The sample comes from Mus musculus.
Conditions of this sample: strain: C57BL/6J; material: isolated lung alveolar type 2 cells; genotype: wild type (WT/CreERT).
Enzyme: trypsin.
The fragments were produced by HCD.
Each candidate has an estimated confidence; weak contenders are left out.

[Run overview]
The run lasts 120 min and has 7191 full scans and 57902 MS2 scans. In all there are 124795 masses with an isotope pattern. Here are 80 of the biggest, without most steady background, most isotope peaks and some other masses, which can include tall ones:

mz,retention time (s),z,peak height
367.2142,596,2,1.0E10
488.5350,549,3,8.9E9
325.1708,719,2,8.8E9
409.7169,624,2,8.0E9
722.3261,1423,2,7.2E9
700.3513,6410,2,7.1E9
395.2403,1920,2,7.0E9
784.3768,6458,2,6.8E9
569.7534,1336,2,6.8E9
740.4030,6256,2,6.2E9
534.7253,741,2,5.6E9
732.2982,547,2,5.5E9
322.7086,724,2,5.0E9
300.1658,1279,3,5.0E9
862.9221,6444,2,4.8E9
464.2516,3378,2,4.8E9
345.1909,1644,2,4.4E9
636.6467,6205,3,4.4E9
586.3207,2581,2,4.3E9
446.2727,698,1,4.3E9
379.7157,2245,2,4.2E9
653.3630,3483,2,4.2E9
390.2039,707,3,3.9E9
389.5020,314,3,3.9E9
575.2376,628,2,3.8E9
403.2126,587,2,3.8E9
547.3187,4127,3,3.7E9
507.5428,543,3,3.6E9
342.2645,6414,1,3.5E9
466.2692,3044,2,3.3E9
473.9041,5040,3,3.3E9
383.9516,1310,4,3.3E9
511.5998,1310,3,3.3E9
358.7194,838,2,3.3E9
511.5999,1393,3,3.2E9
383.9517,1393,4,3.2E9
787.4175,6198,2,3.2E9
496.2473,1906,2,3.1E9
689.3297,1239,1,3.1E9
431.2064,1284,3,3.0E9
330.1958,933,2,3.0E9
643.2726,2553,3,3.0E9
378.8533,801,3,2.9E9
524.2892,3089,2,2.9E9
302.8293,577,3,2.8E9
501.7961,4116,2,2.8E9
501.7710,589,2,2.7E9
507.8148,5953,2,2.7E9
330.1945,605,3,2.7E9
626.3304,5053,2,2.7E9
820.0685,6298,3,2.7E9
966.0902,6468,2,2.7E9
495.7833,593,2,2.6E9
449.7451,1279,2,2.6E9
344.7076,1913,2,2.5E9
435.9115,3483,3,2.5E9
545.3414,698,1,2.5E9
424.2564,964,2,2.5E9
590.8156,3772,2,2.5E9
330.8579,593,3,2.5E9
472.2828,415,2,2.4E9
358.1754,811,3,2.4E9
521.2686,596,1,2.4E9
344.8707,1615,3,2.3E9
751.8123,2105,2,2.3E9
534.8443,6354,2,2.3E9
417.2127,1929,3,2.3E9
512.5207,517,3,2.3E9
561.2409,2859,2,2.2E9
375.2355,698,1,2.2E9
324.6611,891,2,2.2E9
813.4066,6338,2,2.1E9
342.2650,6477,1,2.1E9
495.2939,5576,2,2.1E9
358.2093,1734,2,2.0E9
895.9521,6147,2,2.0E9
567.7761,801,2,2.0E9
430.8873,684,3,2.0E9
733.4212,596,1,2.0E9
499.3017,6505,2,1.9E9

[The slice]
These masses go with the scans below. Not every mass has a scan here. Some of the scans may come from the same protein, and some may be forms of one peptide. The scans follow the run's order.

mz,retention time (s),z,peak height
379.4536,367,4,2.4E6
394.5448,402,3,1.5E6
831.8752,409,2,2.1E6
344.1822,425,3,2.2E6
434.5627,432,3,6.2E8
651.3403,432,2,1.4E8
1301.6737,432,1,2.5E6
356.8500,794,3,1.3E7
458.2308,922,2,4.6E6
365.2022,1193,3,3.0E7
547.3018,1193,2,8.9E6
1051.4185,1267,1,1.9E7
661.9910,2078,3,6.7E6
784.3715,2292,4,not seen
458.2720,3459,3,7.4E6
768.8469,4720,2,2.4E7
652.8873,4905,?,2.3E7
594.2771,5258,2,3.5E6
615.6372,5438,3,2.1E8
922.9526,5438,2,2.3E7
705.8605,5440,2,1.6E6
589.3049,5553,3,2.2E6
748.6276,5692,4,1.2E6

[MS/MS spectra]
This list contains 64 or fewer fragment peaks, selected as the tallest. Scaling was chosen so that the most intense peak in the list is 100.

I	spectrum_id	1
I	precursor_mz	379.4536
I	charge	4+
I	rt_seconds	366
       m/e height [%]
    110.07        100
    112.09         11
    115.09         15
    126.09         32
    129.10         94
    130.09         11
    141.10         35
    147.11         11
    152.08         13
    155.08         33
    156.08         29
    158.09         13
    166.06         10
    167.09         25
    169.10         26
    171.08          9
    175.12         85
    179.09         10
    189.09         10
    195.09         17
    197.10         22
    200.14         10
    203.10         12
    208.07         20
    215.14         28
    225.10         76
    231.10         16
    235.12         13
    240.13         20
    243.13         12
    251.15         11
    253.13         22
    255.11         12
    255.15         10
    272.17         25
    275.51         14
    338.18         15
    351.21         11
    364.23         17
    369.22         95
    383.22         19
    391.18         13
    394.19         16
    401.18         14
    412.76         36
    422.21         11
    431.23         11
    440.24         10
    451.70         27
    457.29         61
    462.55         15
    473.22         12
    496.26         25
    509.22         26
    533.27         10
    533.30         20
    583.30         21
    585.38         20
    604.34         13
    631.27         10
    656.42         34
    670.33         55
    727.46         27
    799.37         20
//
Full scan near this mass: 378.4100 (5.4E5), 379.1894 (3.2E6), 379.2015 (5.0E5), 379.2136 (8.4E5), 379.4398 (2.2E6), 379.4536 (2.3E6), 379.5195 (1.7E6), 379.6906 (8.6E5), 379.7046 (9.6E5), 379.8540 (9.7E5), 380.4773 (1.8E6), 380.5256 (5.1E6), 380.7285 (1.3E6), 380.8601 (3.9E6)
Interpreted peaks:
mz,ion
175.12,y1 +R
457.29,y3 +PK(cam)
585.38,y4 +K
656.42,y5 +A
727.46,y6 +A
364.23,y6^2
412.76,y7^2 +P
275.51,y7^3
231.10,b2 +TE
158.09,y1-17
203.10,a2
240.13,internal APA
112.09,immonium R-17
Sequence: TENSTSAPAAKPK(cam)R
Posterior probability: 0.70

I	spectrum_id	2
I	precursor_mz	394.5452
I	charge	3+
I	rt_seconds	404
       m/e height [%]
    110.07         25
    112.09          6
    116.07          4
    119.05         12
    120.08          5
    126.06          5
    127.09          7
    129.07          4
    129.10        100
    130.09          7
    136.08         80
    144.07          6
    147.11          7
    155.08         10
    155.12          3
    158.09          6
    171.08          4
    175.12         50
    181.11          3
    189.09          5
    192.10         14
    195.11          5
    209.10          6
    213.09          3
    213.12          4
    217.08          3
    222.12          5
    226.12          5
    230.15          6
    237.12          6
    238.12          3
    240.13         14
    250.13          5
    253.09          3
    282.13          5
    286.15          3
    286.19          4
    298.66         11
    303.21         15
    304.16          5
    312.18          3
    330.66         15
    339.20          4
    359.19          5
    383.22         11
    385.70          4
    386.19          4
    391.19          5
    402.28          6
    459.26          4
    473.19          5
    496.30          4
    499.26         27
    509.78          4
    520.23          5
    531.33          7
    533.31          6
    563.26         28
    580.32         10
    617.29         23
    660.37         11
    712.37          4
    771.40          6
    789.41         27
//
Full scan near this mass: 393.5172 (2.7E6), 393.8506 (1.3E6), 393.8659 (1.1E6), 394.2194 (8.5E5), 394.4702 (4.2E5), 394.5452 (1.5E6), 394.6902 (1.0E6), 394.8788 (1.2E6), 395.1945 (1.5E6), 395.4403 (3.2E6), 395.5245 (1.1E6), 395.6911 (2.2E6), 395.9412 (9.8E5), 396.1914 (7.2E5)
Interpreted peaks:
mz,ion
175.12,y1 +R
303.21,y2 +K
402.28,y3 +V
531.33,y4 +E
660.37,y5 +E
789.41,y6 +E
459.26,y7^2 +K
509.78,y8^2 +T
158.09,y1-17
286.19,y2-17
771.40,y6-18
237.12,a2
359.19,internal TKE
112.09,immonium R-17
136.08,immonium Y
Sequence: YTKEEEVKR
Posterior probability: 0.99

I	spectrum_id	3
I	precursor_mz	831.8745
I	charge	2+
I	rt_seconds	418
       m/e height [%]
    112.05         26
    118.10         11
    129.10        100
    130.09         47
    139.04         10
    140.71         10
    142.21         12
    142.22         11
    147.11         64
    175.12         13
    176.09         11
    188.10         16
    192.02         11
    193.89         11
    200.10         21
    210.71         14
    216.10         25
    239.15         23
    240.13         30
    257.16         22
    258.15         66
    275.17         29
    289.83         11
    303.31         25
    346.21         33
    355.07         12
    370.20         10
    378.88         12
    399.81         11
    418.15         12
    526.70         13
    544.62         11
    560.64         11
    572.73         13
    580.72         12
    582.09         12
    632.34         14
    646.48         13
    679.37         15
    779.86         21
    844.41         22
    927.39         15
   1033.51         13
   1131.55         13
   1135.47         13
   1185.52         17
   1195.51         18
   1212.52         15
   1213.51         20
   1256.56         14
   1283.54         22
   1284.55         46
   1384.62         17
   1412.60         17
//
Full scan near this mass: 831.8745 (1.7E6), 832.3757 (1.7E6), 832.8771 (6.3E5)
Interpreted peaks: none
Sequence: none found

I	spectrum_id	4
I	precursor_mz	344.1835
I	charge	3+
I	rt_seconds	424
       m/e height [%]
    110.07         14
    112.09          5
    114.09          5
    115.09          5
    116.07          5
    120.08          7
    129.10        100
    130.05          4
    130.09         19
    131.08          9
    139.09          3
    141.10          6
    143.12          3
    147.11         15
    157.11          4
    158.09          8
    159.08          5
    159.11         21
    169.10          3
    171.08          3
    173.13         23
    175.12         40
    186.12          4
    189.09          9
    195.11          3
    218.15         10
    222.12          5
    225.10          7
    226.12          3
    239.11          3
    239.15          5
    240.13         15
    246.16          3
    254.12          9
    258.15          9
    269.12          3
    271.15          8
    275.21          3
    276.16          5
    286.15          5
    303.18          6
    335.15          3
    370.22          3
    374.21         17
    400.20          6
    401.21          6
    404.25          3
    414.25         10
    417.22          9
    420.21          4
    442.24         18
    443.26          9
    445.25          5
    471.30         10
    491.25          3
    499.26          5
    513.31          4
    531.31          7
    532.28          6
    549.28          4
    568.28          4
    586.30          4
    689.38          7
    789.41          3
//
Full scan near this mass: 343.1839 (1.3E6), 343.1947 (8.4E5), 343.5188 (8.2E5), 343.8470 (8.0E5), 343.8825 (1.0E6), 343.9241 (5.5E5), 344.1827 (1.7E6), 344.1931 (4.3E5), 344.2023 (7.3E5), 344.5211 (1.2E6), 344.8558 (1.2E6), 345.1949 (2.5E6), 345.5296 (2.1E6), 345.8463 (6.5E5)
Interpreted peaks:
mz,ion
175.12,y1 +R
303.18,y2 +Q
374.21,y3 +A
445.25,y4 +A
532.28,y5 +S
271.15,b2 +NR
370.22,b3 +V
499.26,b4 +E
586.30,b5 +S
157.11,y1-18
158.09,y1-17
286.15,y2-17
254.12,b2-17
568.28,b5-18
420.21,b8-17^2
112.09,immonium R-17
Sequence: NRVESAAQR
Posterior probability: 0.90

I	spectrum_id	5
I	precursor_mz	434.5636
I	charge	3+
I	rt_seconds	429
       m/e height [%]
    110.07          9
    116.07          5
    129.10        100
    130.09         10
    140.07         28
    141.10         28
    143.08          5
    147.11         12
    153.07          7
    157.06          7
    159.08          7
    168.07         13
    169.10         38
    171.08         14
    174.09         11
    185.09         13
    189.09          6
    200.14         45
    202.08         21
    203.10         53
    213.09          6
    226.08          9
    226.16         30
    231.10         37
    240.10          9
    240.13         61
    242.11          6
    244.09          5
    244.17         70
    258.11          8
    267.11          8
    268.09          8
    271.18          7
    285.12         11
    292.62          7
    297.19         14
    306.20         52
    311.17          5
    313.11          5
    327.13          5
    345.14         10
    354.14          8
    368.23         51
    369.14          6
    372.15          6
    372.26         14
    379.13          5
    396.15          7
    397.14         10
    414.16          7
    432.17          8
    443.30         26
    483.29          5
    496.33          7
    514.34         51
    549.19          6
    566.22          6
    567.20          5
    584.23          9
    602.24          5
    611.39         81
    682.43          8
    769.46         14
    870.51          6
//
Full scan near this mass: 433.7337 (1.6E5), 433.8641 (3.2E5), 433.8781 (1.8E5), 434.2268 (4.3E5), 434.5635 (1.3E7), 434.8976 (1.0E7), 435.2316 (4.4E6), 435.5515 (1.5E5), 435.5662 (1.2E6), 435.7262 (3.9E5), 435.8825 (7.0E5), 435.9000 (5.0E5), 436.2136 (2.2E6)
Interpreted peaks:
mz,ion
147.11,y1 +K
244.17,y2 +P
372.26,y3 +K
443.30,y4 +A
514.34,y5 +A
611.39,y6 +P
306.20,y6^2
682.43,y7 +A
769.46,y8 +S
870.51,y9 +T
231.10,b2 +TE
345.14,b3 +N
432.17,b4 +S
129.10,y1-18
130.09,y1-17
226.16,y2-18
213.09,b2-18
327.13,b3-18
414.16,b4-18
602.24,b6-18
203.10,a2
141.10,internal AP-28
143.08,internal AA
159.08,internal SA
169.10,internal AP
171.08,internal ST-18
174.09,internal NS-28
189.09,internal ST
200.14,internal AK
202.08,internal NS
226.08,internal EN-18
240.13,internal APA
244.09,internal EN
271.18,internal AAK
297.19,internal AKP
311.17,internal APAA
368.23,internal PAAK
Sequence: TENSTSAPAAKPK
Posterior probability: 0.99

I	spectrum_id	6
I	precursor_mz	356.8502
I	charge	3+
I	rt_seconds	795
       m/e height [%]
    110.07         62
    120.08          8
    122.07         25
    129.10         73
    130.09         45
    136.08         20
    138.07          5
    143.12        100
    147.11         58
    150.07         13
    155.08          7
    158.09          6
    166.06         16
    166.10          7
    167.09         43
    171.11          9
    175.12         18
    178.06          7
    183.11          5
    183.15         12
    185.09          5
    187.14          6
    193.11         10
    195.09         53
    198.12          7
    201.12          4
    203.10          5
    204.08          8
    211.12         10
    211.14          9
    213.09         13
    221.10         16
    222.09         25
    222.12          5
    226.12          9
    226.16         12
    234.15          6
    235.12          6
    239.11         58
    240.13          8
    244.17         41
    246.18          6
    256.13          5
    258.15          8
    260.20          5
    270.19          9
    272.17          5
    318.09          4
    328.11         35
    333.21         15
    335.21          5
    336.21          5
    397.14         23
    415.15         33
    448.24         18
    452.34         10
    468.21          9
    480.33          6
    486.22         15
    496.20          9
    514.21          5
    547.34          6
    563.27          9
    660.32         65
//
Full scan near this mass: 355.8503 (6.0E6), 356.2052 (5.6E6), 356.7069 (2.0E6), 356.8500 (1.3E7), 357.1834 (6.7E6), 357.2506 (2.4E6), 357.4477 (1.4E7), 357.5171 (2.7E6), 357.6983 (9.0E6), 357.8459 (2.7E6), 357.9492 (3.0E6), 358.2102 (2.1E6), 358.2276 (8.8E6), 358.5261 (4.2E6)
Interpreted peaks:
mz,ion
147.11,y1 +K
246.18,y2 +V
333.21,y3 +S
448.24,y4 +D
563.27,y5 +D
660.32,y6 +P
171.11,b2 +GL
129.10,y1-18
130.09,y1-17
143.12,a2
244.17,a3
318.09,internal DDS
328.11,internal PDD
415.15,internal PDDS
514.21,internal PDDSV
110.07,immonium H
Sequence: GLTHPDDSVK
Posterior probability: 0.99

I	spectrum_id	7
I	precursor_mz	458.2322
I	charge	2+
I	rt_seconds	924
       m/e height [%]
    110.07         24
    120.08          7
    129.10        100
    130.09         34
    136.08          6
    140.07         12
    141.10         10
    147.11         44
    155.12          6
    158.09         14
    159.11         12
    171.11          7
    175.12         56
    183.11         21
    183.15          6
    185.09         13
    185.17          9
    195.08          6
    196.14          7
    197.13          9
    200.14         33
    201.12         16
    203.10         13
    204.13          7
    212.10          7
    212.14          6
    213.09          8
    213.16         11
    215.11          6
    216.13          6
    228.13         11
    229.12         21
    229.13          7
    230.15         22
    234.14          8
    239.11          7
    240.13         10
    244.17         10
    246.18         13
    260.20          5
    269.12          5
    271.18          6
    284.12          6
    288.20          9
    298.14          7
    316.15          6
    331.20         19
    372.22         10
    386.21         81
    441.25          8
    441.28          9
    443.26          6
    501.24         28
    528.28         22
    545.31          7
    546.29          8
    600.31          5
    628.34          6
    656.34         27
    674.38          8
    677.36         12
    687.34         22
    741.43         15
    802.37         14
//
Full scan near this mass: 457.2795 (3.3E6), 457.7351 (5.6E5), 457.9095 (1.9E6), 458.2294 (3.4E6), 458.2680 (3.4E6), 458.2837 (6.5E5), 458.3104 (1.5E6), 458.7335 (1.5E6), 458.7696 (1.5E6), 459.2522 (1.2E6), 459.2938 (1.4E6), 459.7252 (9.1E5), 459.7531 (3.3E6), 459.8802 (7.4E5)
Interpreted peaks:
mz,ion
175.12,y1 +R
386.21,y4 +GPG
501.24,y5 +D
600.31,y6 +V
687.34,y7 +S
802.37,y8 +D
229.12,b2 +LD
316.15,b3 +S
158.09,y1-17
215.11,y2-17
298.14,b3-18
201.12,a2
212.10,internal GPG
Sequence: LDSVDGPGR
Posterior probability: 0.99

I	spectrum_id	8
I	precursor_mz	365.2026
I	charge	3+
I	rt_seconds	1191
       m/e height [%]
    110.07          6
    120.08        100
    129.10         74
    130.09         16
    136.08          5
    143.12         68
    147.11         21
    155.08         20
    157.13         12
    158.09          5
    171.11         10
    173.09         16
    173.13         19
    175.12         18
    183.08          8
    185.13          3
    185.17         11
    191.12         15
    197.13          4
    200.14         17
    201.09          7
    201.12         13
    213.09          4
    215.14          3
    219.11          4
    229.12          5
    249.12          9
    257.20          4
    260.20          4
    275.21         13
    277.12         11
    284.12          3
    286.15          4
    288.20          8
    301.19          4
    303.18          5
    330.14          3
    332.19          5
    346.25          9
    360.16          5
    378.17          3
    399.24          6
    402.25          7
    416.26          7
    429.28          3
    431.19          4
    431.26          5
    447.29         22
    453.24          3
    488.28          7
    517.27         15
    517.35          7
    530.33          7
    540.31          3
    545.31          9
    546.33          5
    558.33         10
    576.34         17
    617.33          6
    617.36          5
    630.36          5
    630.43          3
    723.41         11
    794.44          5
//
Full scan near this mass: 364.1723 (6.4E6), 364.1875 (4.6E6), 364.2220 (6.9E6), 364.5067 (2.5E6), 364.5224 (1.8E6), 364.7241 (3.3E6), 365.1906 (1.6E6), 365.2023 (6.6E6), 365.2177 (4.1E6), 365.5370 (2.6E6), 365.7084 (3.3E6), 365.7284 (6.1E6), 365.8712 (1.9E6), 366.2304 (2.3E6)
Interpreted peaks:
mz,ion
147.11,y1 +K
275.21,y2 +K
346.25,y3 +A
447.29,y4 +T
576.34,y5 +E
723.41,y6 +F
794.44,y7 +A
171.11,b2 +AV
129.10,y1-18
130.09,y1-17
257.20,y2-18
429.28,y4-18
558.33,y5-18
453.24,y8-18^2
143.12,a2
155.08,internal TA-18
173.09,internal TA
183.08,internal EA-18
191.12,internal AF-28
200.14,internal AK
201.09,internal EA
201.12,internal VE-28
219.11,internal AF
229.12,internal VE
249.12,internal FE-28
277.12,internal FE
301.19,internal TAK
360.16,internal FET-18
378.17,internal FET
120.08,immonium F
Sequence: AVEAFETAKK
Posterior probability: 0.99

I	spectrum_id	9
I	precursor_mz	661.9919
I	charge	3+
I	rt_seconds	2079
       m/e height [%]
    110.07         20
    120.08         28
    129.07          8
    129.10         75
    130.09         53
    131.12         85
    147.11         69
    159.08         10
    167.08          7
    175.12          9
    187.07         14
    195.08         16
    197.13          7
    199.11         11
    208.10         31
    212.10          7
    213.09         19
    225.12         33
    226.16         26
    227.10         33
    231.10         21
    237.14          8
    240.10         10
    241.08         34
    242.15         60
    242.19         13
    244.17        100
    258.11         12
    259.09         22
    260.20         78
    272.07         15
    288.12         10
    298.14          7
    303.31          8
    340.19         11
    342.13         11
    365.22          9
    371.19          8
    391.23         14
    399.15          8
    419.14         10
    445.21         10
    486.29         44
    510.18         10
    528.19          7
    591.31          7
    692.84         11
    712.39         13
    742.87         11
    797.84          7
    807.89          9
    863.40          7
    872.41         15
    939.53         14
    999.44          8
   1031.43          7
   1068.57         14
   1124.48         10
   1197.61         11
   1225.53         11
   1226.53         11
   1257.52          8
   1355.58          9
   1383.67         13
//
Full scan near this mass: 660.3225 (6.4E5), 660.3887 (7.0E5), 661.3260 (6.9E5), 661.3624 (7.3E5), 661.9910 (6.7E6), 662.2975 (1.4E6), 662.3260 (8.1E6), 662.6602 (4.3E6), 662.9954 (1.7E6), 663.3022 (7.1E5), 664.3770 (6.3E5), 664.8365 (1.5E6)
Interpreted peaks:
mz,ion
147.11,y1 +K
260.20,y2 +L
486.29,y4 +PE
712.39,y6 +PE
939.53,y8 +AR
1068.57,y9 +E
1197.61,y10 +E
1383.67,y12 +GE
742.87,y13^2 +T
242.15,b2 +LQ
371.19,b3 +E
129.10,y1-18
130.09,y1-17
242.19,y2-18
863.40,y15-17^2
225.12,b2-17
288.12,internal ETG
340.19,internal PEL
Sequence: LQEETGEEEARPEPELK
Posterior probability: 0.99

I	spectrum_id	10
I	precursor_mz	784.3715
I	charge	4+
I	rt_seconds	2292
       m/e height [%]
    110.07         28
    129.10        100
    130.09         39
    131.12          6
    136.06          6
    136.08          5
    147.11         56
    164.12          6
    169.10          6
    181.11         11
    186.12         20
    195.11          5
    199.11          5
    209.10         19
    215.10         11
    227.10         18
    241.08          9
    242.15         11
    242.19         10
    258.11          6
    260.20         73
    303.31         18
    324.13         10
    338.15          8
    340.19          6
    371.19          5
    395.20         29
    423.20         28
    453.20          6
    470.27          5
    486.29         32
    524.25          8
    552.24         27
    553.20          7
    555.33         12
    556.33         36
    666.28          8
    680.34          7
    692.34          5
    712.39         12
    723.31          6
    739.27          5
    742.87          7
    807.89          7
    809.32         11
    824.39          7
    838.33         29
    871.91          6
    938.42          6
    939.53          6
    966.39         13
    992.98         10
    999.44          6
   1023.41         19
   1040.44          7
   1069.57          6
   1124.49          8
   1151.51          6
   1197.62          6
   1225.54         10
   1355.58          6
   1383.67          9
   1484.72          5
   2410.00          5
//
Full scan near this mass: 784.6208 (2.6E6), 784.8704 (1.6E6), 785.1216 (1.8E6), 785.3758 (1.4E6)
Against scan 9, the neutral mass is about 1150.50 Da heavier. Shared peaks include scan 9's y1, y2, y4, y6, y8, y10, y12 and y13^2.
Interpreted peaks:
mz,ion
147.11,y1 +K
260.20,y2 +L
486.29,y4 +PE
712.39,y6 +PE
939.53,y8 +AR
470.27,y8^2
1197.62,y10 +EE
1383.67,y12 +GE
692.34,y12^2
1484.72,y13 +T
742.87,y13^2
871.91,y15^2 +EE
215.10,b2 +VD
423.20,b4 +AH
552.24,b5 +E
666.28,b6 +N
723.31,b7 +G
838.33,b8 +D
966.39,b9 +Q
1023.41,b10 +G
1151.51,b11 +K
129.10,y1-18
130.09,y1-17
242.19,y2-18
395.20,a4
524.25,a5
181.11,internal AH-28
186.12,internal GK
199.11,internal PE-28
209.10,internal AH
227.10,internal PE
242.15,internal LQ
258.11,internal QE
324.13,internal DAH
338.15,internal AHE
340.19,internal PEL
371.19,internal LQE
453.20,internal PEPE
110.07,immonium H
Sequence: VDAHENGDQGKLQEETGEEEARPEPELK
Posterior probability: 0.99

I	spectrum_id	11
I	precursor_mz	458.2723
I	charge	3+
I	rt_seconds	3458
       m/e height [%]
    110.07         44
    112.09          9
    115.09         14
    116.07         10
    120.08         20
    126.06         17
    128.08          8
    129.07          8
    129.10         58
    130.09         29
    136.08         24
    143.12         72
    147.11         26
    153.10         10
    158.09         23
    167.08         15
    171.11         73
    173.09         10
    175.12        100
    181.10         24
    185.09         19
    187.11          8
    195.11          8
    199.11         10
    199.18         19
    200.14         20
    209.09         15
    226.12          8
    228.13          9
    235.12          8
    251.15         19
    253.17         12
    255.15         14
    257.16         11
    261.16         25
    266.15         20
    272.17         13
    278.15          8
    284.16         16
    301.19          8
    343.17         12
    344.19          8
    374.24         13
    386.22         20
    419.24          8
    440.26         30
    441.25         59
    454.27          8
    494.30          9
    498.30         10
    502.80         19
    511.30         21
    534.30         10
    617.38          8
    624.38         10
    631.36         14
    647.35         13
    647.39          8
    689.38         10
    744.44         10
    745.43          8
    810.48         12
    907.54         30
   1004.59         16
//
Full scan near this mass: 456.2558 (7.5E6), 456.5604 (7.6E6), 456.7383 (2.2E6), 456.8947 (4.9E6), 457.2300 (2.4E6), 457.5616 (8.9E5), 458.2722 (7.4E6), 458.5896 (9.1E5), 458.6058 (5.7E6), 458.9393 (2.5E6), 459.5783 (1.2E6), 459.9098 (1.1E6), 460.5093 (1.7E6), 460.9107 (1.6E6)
Interpreted peaks:
mz,ion
147.11,y1 +K
261.16,y2 +N
374.24,y3 +L
511.30,y4 +H
624.38,y5 +L
810.48,y7 +SV
907.54,y8 +P
454.27,y8^2
1004.59,y9 +P
502.80,y9^2
171.11,b2 +VA
129.10,y1-18
130.09,y1-17
153.10,b2-18
143.12,a2
266.15,internal PSV-18
284.16,internal PSV
494.30,internal PPSVL
534.30,internal PSVLH
631.36,internal PPSVLH
647.39,internal PSVLHL
110.07,immonium H
Sequence: VATPPPSVLHLNK
Posterior probability: 0.99

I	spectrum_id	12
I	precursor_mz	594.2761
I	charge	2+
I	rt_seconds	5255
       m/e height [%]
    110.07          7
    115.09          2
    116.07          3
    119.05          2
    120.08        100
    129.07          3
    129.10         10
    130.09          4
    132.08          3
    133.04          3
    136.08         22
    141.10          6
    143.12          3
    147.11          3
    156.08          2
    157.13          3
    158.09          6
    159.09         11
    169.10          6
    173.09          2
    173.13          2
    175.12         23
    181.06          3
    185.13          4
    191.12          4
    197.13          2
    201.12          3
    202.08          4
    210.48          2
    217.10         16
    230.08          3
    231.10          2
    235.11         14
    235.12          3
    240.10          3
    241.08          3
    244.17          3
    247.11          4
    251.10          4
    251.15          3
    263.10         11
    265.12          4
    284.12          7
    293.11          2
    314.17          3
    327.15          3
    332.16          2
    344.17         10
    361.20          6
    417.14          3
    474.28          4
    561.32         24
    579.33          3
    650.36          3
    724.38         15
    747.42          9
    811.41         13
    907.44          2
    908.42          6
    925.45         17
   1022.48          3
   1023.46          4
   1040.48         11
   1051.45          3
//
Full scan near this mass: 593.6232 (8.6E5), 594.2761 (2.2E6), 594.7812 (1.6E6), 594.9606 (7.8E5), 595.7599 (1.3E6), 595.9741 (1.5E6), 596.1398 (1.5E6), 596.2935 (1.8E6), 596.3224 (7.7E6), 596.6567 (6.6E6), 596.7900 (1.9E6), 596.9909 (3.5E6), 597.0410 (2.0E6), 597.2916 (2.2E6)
Interpreted peaks:
mz,ion
175.12,y1 +R
361.20,y2 +W
474.28,y3 +L
561.32,y4 +S
724.38,y5 +Y
811.41,y6 +S
925.45,y7 +N
1040.48,y8 +D
263.10,b2 +FD
158.09,y1-17
344.17,y2-17
907.44,y7-18
908.42,y7-17
1022.48,y8-18
1023.46,y8-17
235.11,a2
173.13,internal SL-28
201.12,internal SL
202.08,internal NS
230.08,internal DN
251.10,internal SY
120.08,immonium F
136.08,immonium Y
159.09,immonium W
Sequence: FDNSYSLWR
Posterior probability: 0.90
Apparently also in the isolation window: LAEMPADSGYPAYLGAR (3+, m/z 594.62): b2 185.13, b3 314.17, y5 579.33, y6 650.36, y7 747.42

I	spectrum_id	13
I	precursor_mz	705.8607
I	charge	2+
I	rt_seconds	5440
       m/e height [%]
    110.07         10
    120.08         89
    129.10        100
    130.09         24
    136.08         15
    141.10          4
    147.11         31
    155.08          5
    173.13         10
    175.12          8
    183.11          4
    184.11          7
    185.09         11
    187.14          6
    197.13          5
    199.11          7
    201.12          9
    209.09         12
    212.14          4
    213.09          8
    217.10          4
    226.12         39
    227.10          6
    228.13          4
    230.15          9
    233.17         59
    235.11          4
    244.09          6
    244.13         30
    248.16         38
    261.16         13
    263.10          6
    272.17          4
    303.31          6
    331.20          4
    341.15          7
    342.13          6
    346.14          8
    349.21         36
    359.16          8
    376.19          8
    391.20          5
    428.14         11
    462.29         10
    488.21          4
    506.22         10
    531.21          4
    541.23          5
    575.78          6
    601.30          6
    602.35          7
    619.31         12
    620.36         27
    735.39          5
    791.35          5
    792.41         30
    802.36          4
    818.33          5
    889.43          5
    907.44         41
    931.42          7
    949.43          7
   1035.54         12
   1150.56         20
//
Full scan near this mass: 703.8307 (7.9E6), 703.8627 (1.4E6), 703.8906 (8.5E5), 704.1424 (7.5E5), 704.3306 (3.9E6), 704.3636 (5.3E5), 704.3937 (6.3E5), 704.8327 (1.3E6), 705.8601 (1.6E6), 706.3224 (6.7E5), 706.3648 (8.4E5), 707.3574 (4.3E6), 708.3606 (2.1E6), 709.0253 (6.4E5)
Interpreted peaks:
mz,ion
147.11,y1 +K
248.16,y2 +T
349.21,y3 +T
462.29,y4 +I
620.36,y6 +GT
735.39,y7 +D
792.41,y8 +G
907.44,y9 +D
1035.54,y10 +K
1150.56,y11 +D
575.78,y11^2
261.16,b2 +LF
376.19,b3 +D
619.31,b5 +KD
791.35,b7 +GD
949.43,b9 +GT
129.10,y1-18
130.09,y1-17
230.15,y2-18
331.20,y3-18
602.35,y6-18
889.43,y9-18
601.30,b5-18
931.42,b9-18
233.17,a2
235.11,internal FD-28
244.13,internal DK
263.10,internal FD
359.16,internal DKD
391.20,internal FDK
506.22,internal FDKD
120.08,immonium F
Sequence: LFDKDGDGTITTK
Posterior probability: 0.99

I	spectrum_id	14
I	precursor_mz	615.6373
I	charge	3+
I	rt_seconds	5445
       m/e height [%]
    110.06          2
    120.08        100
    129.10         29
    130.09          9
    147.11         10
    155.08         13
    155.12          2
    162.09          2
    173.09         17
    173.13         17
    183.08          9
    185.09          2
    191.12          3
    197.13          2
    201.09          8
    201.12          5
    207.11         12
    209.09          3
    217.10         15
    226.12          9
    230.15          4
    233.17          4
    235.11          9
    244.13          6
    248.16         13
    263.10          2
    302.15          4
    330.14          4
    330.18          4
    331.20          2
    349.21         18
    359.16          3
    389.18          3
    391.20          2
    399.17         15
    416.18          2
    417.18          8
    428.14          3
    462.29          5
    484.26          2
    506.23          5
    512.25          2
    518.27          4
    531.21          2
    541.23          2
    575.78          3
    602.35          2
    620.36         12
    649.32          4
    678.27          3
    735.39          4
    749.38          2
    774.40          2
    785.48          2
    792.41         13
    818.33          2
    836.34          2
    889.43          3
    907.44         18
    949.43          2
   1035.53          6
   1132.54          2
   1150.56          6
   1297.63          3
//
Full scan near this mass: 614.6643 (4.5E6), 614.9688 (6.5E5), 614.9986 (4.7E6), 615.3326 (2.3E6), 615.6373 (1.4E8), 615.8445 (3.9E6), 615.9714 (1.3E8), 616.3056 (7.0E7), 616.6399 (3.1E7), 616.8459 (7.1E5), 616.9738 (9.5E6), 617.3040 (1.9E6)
Against scan 13, the neutral mass is about 434.18 Da heavier. The two peak together, so the shorter may have broken off the longer in the ion source. The peaks in common include that scan's y4, y6, y7, y8, y9, y10, y11 and y11^2.
Interpreted peaks:
mz,ion
147.11,y1 +K
248.16,y2 +T
349.21,y3 +T
462.29,y4 +I
620.36,y6 +GT
735.39,y7 +D
792.41,y8 +G
907.44,y9 +D
1035.53,y10 +K
518.27,y10^2
1150.56,y11 +D
575.78,y11^2
1297.63,y12 +F
649.32,y12^2
749.38,y14^2 +SL
201.09,b2 +EA
129.10,y1-18
130.09,y1-17
230.15,y2-18
331.20,y3-18
602.35,y6-18
774.40,y8-18
889.43,y9-18
1132.54,y11-18
183.08,b2-18
330.14,b3-18
417.18,b4-18
173.09,a2
173.13,internal SL-28
201.12,internal SL
207.11,internal FS-28
217.10,internal FS-18
235.11,internal FS
244.13,internal DK
263.10,internal FD
359.16,internal DKD
391.20,internal FDK
416.18,internal DKDG
506.23,internal FDKD
120.08,immonium F
Sequence: EAFSLFDKDGDGTITTK
Posterior probability: 0.99

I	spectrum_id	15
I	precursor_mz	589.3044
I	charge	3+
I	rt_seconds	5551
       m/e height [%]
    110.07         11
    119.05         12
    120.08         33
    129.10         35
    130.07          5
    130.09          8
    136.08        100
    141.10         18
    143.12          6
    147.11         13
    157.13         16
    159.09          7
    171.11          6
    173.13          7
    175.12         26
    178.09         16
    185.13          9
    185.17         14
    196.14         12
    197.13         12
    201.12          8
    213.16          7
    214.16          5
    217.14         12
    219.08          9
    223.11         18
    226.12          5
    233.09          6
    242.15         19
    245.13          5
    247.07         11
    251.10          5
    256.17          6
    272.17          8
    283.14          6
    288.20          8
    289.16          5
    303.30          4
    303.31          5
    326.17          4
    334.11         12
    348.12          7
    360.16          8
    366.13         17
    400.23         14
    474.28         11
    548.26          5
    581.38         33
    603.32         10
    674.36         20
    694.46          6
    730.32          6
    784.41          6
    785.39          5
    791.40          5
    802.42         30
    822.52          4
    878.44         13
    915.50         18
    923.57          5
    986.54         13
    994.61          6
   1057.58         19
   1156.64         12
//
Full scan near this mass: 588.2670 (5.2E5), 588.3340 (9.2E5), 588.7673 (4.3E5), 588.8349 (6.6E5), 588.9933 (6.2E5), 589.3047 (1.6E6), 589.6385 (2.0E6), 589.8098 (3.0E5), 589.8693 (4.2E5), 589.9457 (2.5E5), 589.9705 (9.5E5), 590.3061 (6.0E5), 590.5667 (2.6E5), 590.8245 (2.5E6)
Interpreted peaks:
mz,ion
175.12,y1 +R
289.16,y2 +N
474.28,y3 +K(cam)
603.32,y4 +E
674.36,y5 +A
802.42,y6 +Q
915.50,y7 +I
986.54,y8 +A
1057.58,y9 +A
1156.64,y10 +V
251.10,b2 +YS
366.13,b3 +D
784.41,y6-18
785.39,y6-17
233.09,b2-18
348.12,b3-18
223.11,a2
143.12,internal VA-28
157.13,internal AI-28
171.11,internal VA
185.13,internal AI
185.17,internal IV-28
213.16,internal IV
214.16,internal IQ-28
217.14,internal MI-28
219.08,internal DM-28
242.15,internal IQ
245.13,internal MI
247.07,internal DM
256.17,internal AAI
334.11,internal SDM
360.16,internal DMI
136.08,immonium Y
Sequence: YSDMIVAAIQAEK(cam)NR
Posterior probability: 0.75

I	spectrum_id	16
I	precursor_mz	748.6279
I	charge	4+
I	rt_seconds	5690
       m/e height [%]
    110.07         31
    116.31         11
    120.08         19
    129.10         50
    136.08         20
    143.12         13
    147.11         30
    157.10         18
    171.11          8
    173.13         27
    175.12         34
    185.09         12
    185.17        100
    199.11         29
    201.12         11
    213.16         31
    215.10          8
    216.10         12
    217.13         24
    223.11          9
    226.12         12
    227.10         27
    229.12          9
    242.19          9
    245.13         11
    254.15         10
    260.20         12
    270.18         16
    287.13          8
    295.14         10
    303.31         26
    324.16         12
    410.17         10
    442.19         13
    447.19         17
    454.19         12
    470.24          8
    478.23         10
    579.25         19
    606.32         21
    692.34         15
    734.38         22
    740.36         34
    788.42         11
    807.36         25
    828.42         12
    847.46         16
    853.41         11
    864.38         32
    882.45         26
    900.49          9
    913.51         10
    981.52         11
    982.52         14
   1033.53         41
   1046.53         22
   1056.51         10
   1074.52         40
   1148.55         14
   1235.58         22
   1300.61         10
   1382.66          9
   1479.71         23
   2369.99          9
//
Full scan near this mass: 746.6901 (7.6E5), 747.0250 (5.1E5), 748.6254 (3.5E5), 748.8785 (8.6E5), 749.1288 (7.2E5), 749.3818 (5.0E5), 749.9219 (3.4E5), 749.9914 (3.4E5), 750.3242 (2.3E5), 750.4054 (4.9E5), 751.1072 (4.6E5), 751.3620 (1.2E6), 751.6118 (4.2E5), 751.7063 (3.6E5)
Interpreted peaks: none
Sequence: none found

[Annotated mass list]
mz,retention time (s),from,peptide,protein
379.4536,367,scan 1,TENSTSAPAAKPK(cam)R (uncertain),"H1-0, if the peptide is right"
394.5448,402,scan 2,YTKEEEVKR,Mtmr12
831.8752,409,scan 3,unknown,-
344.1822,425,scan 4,NRVESAAQR,Rap1gap
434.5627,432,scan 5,TENSTSAPAAKPK,H1-0
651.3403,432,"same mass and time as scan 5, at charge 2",TENSTSAPAAKPK,H1-0
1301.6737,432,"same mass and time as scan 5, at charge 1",TENSTSAPAAKPK,H1-0
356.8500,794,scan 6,GLTHPDDSVK,Psmd5
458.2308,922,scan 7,LDSVDGPGR,Tns3
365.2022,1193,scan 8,AVEAFETAKK,Sord
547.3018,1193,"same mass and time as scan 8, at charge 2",AVEAFETAKK,Sord
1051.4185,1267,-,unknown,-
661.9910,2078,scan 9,LQEETGEEEARPEPELK,Clic6
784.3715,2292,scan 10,VDAHENGDQGKLQEETGEEEARPEPELK,Clic6
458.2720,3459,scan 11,VATPPPSVLHLNK,Tns3
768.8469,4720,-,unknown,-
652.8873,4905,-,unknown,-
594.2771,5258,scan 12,FDNSYSLWR,Acbd3
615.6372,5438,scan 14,EAFSLFDKDGDGTITTK,Calm1
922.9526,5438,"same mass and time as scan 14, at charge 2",EAFSLFDKDGDGTITTK,Calm1
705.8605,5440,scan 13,LFDKDGDGTITTK,Calm1
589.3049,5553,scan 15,YSDMIVAAIQAEK(cam)NR (uncertain),"H1-0, if the peptide is right"
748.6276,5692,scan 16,unknown,-

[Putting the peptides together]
- Scans 7 and 11: 2 peptides of Tensin-3 (Tns3, Q5SSZ5). These scans cover residues 743-751 and 1207-1219 of its 1440 residues.
- Scans 9 and 10: 2 peptides of Chloride intracellular channel protein 6 (Clic6, Q8BHB9). These scans cover residues 262-289 of its 596 residues.
- Scans 13 and 14: 2 peptides of Calmodulin-1 (Calm1, P0DP26). These scans cover residues 15-31 of its 149 residues.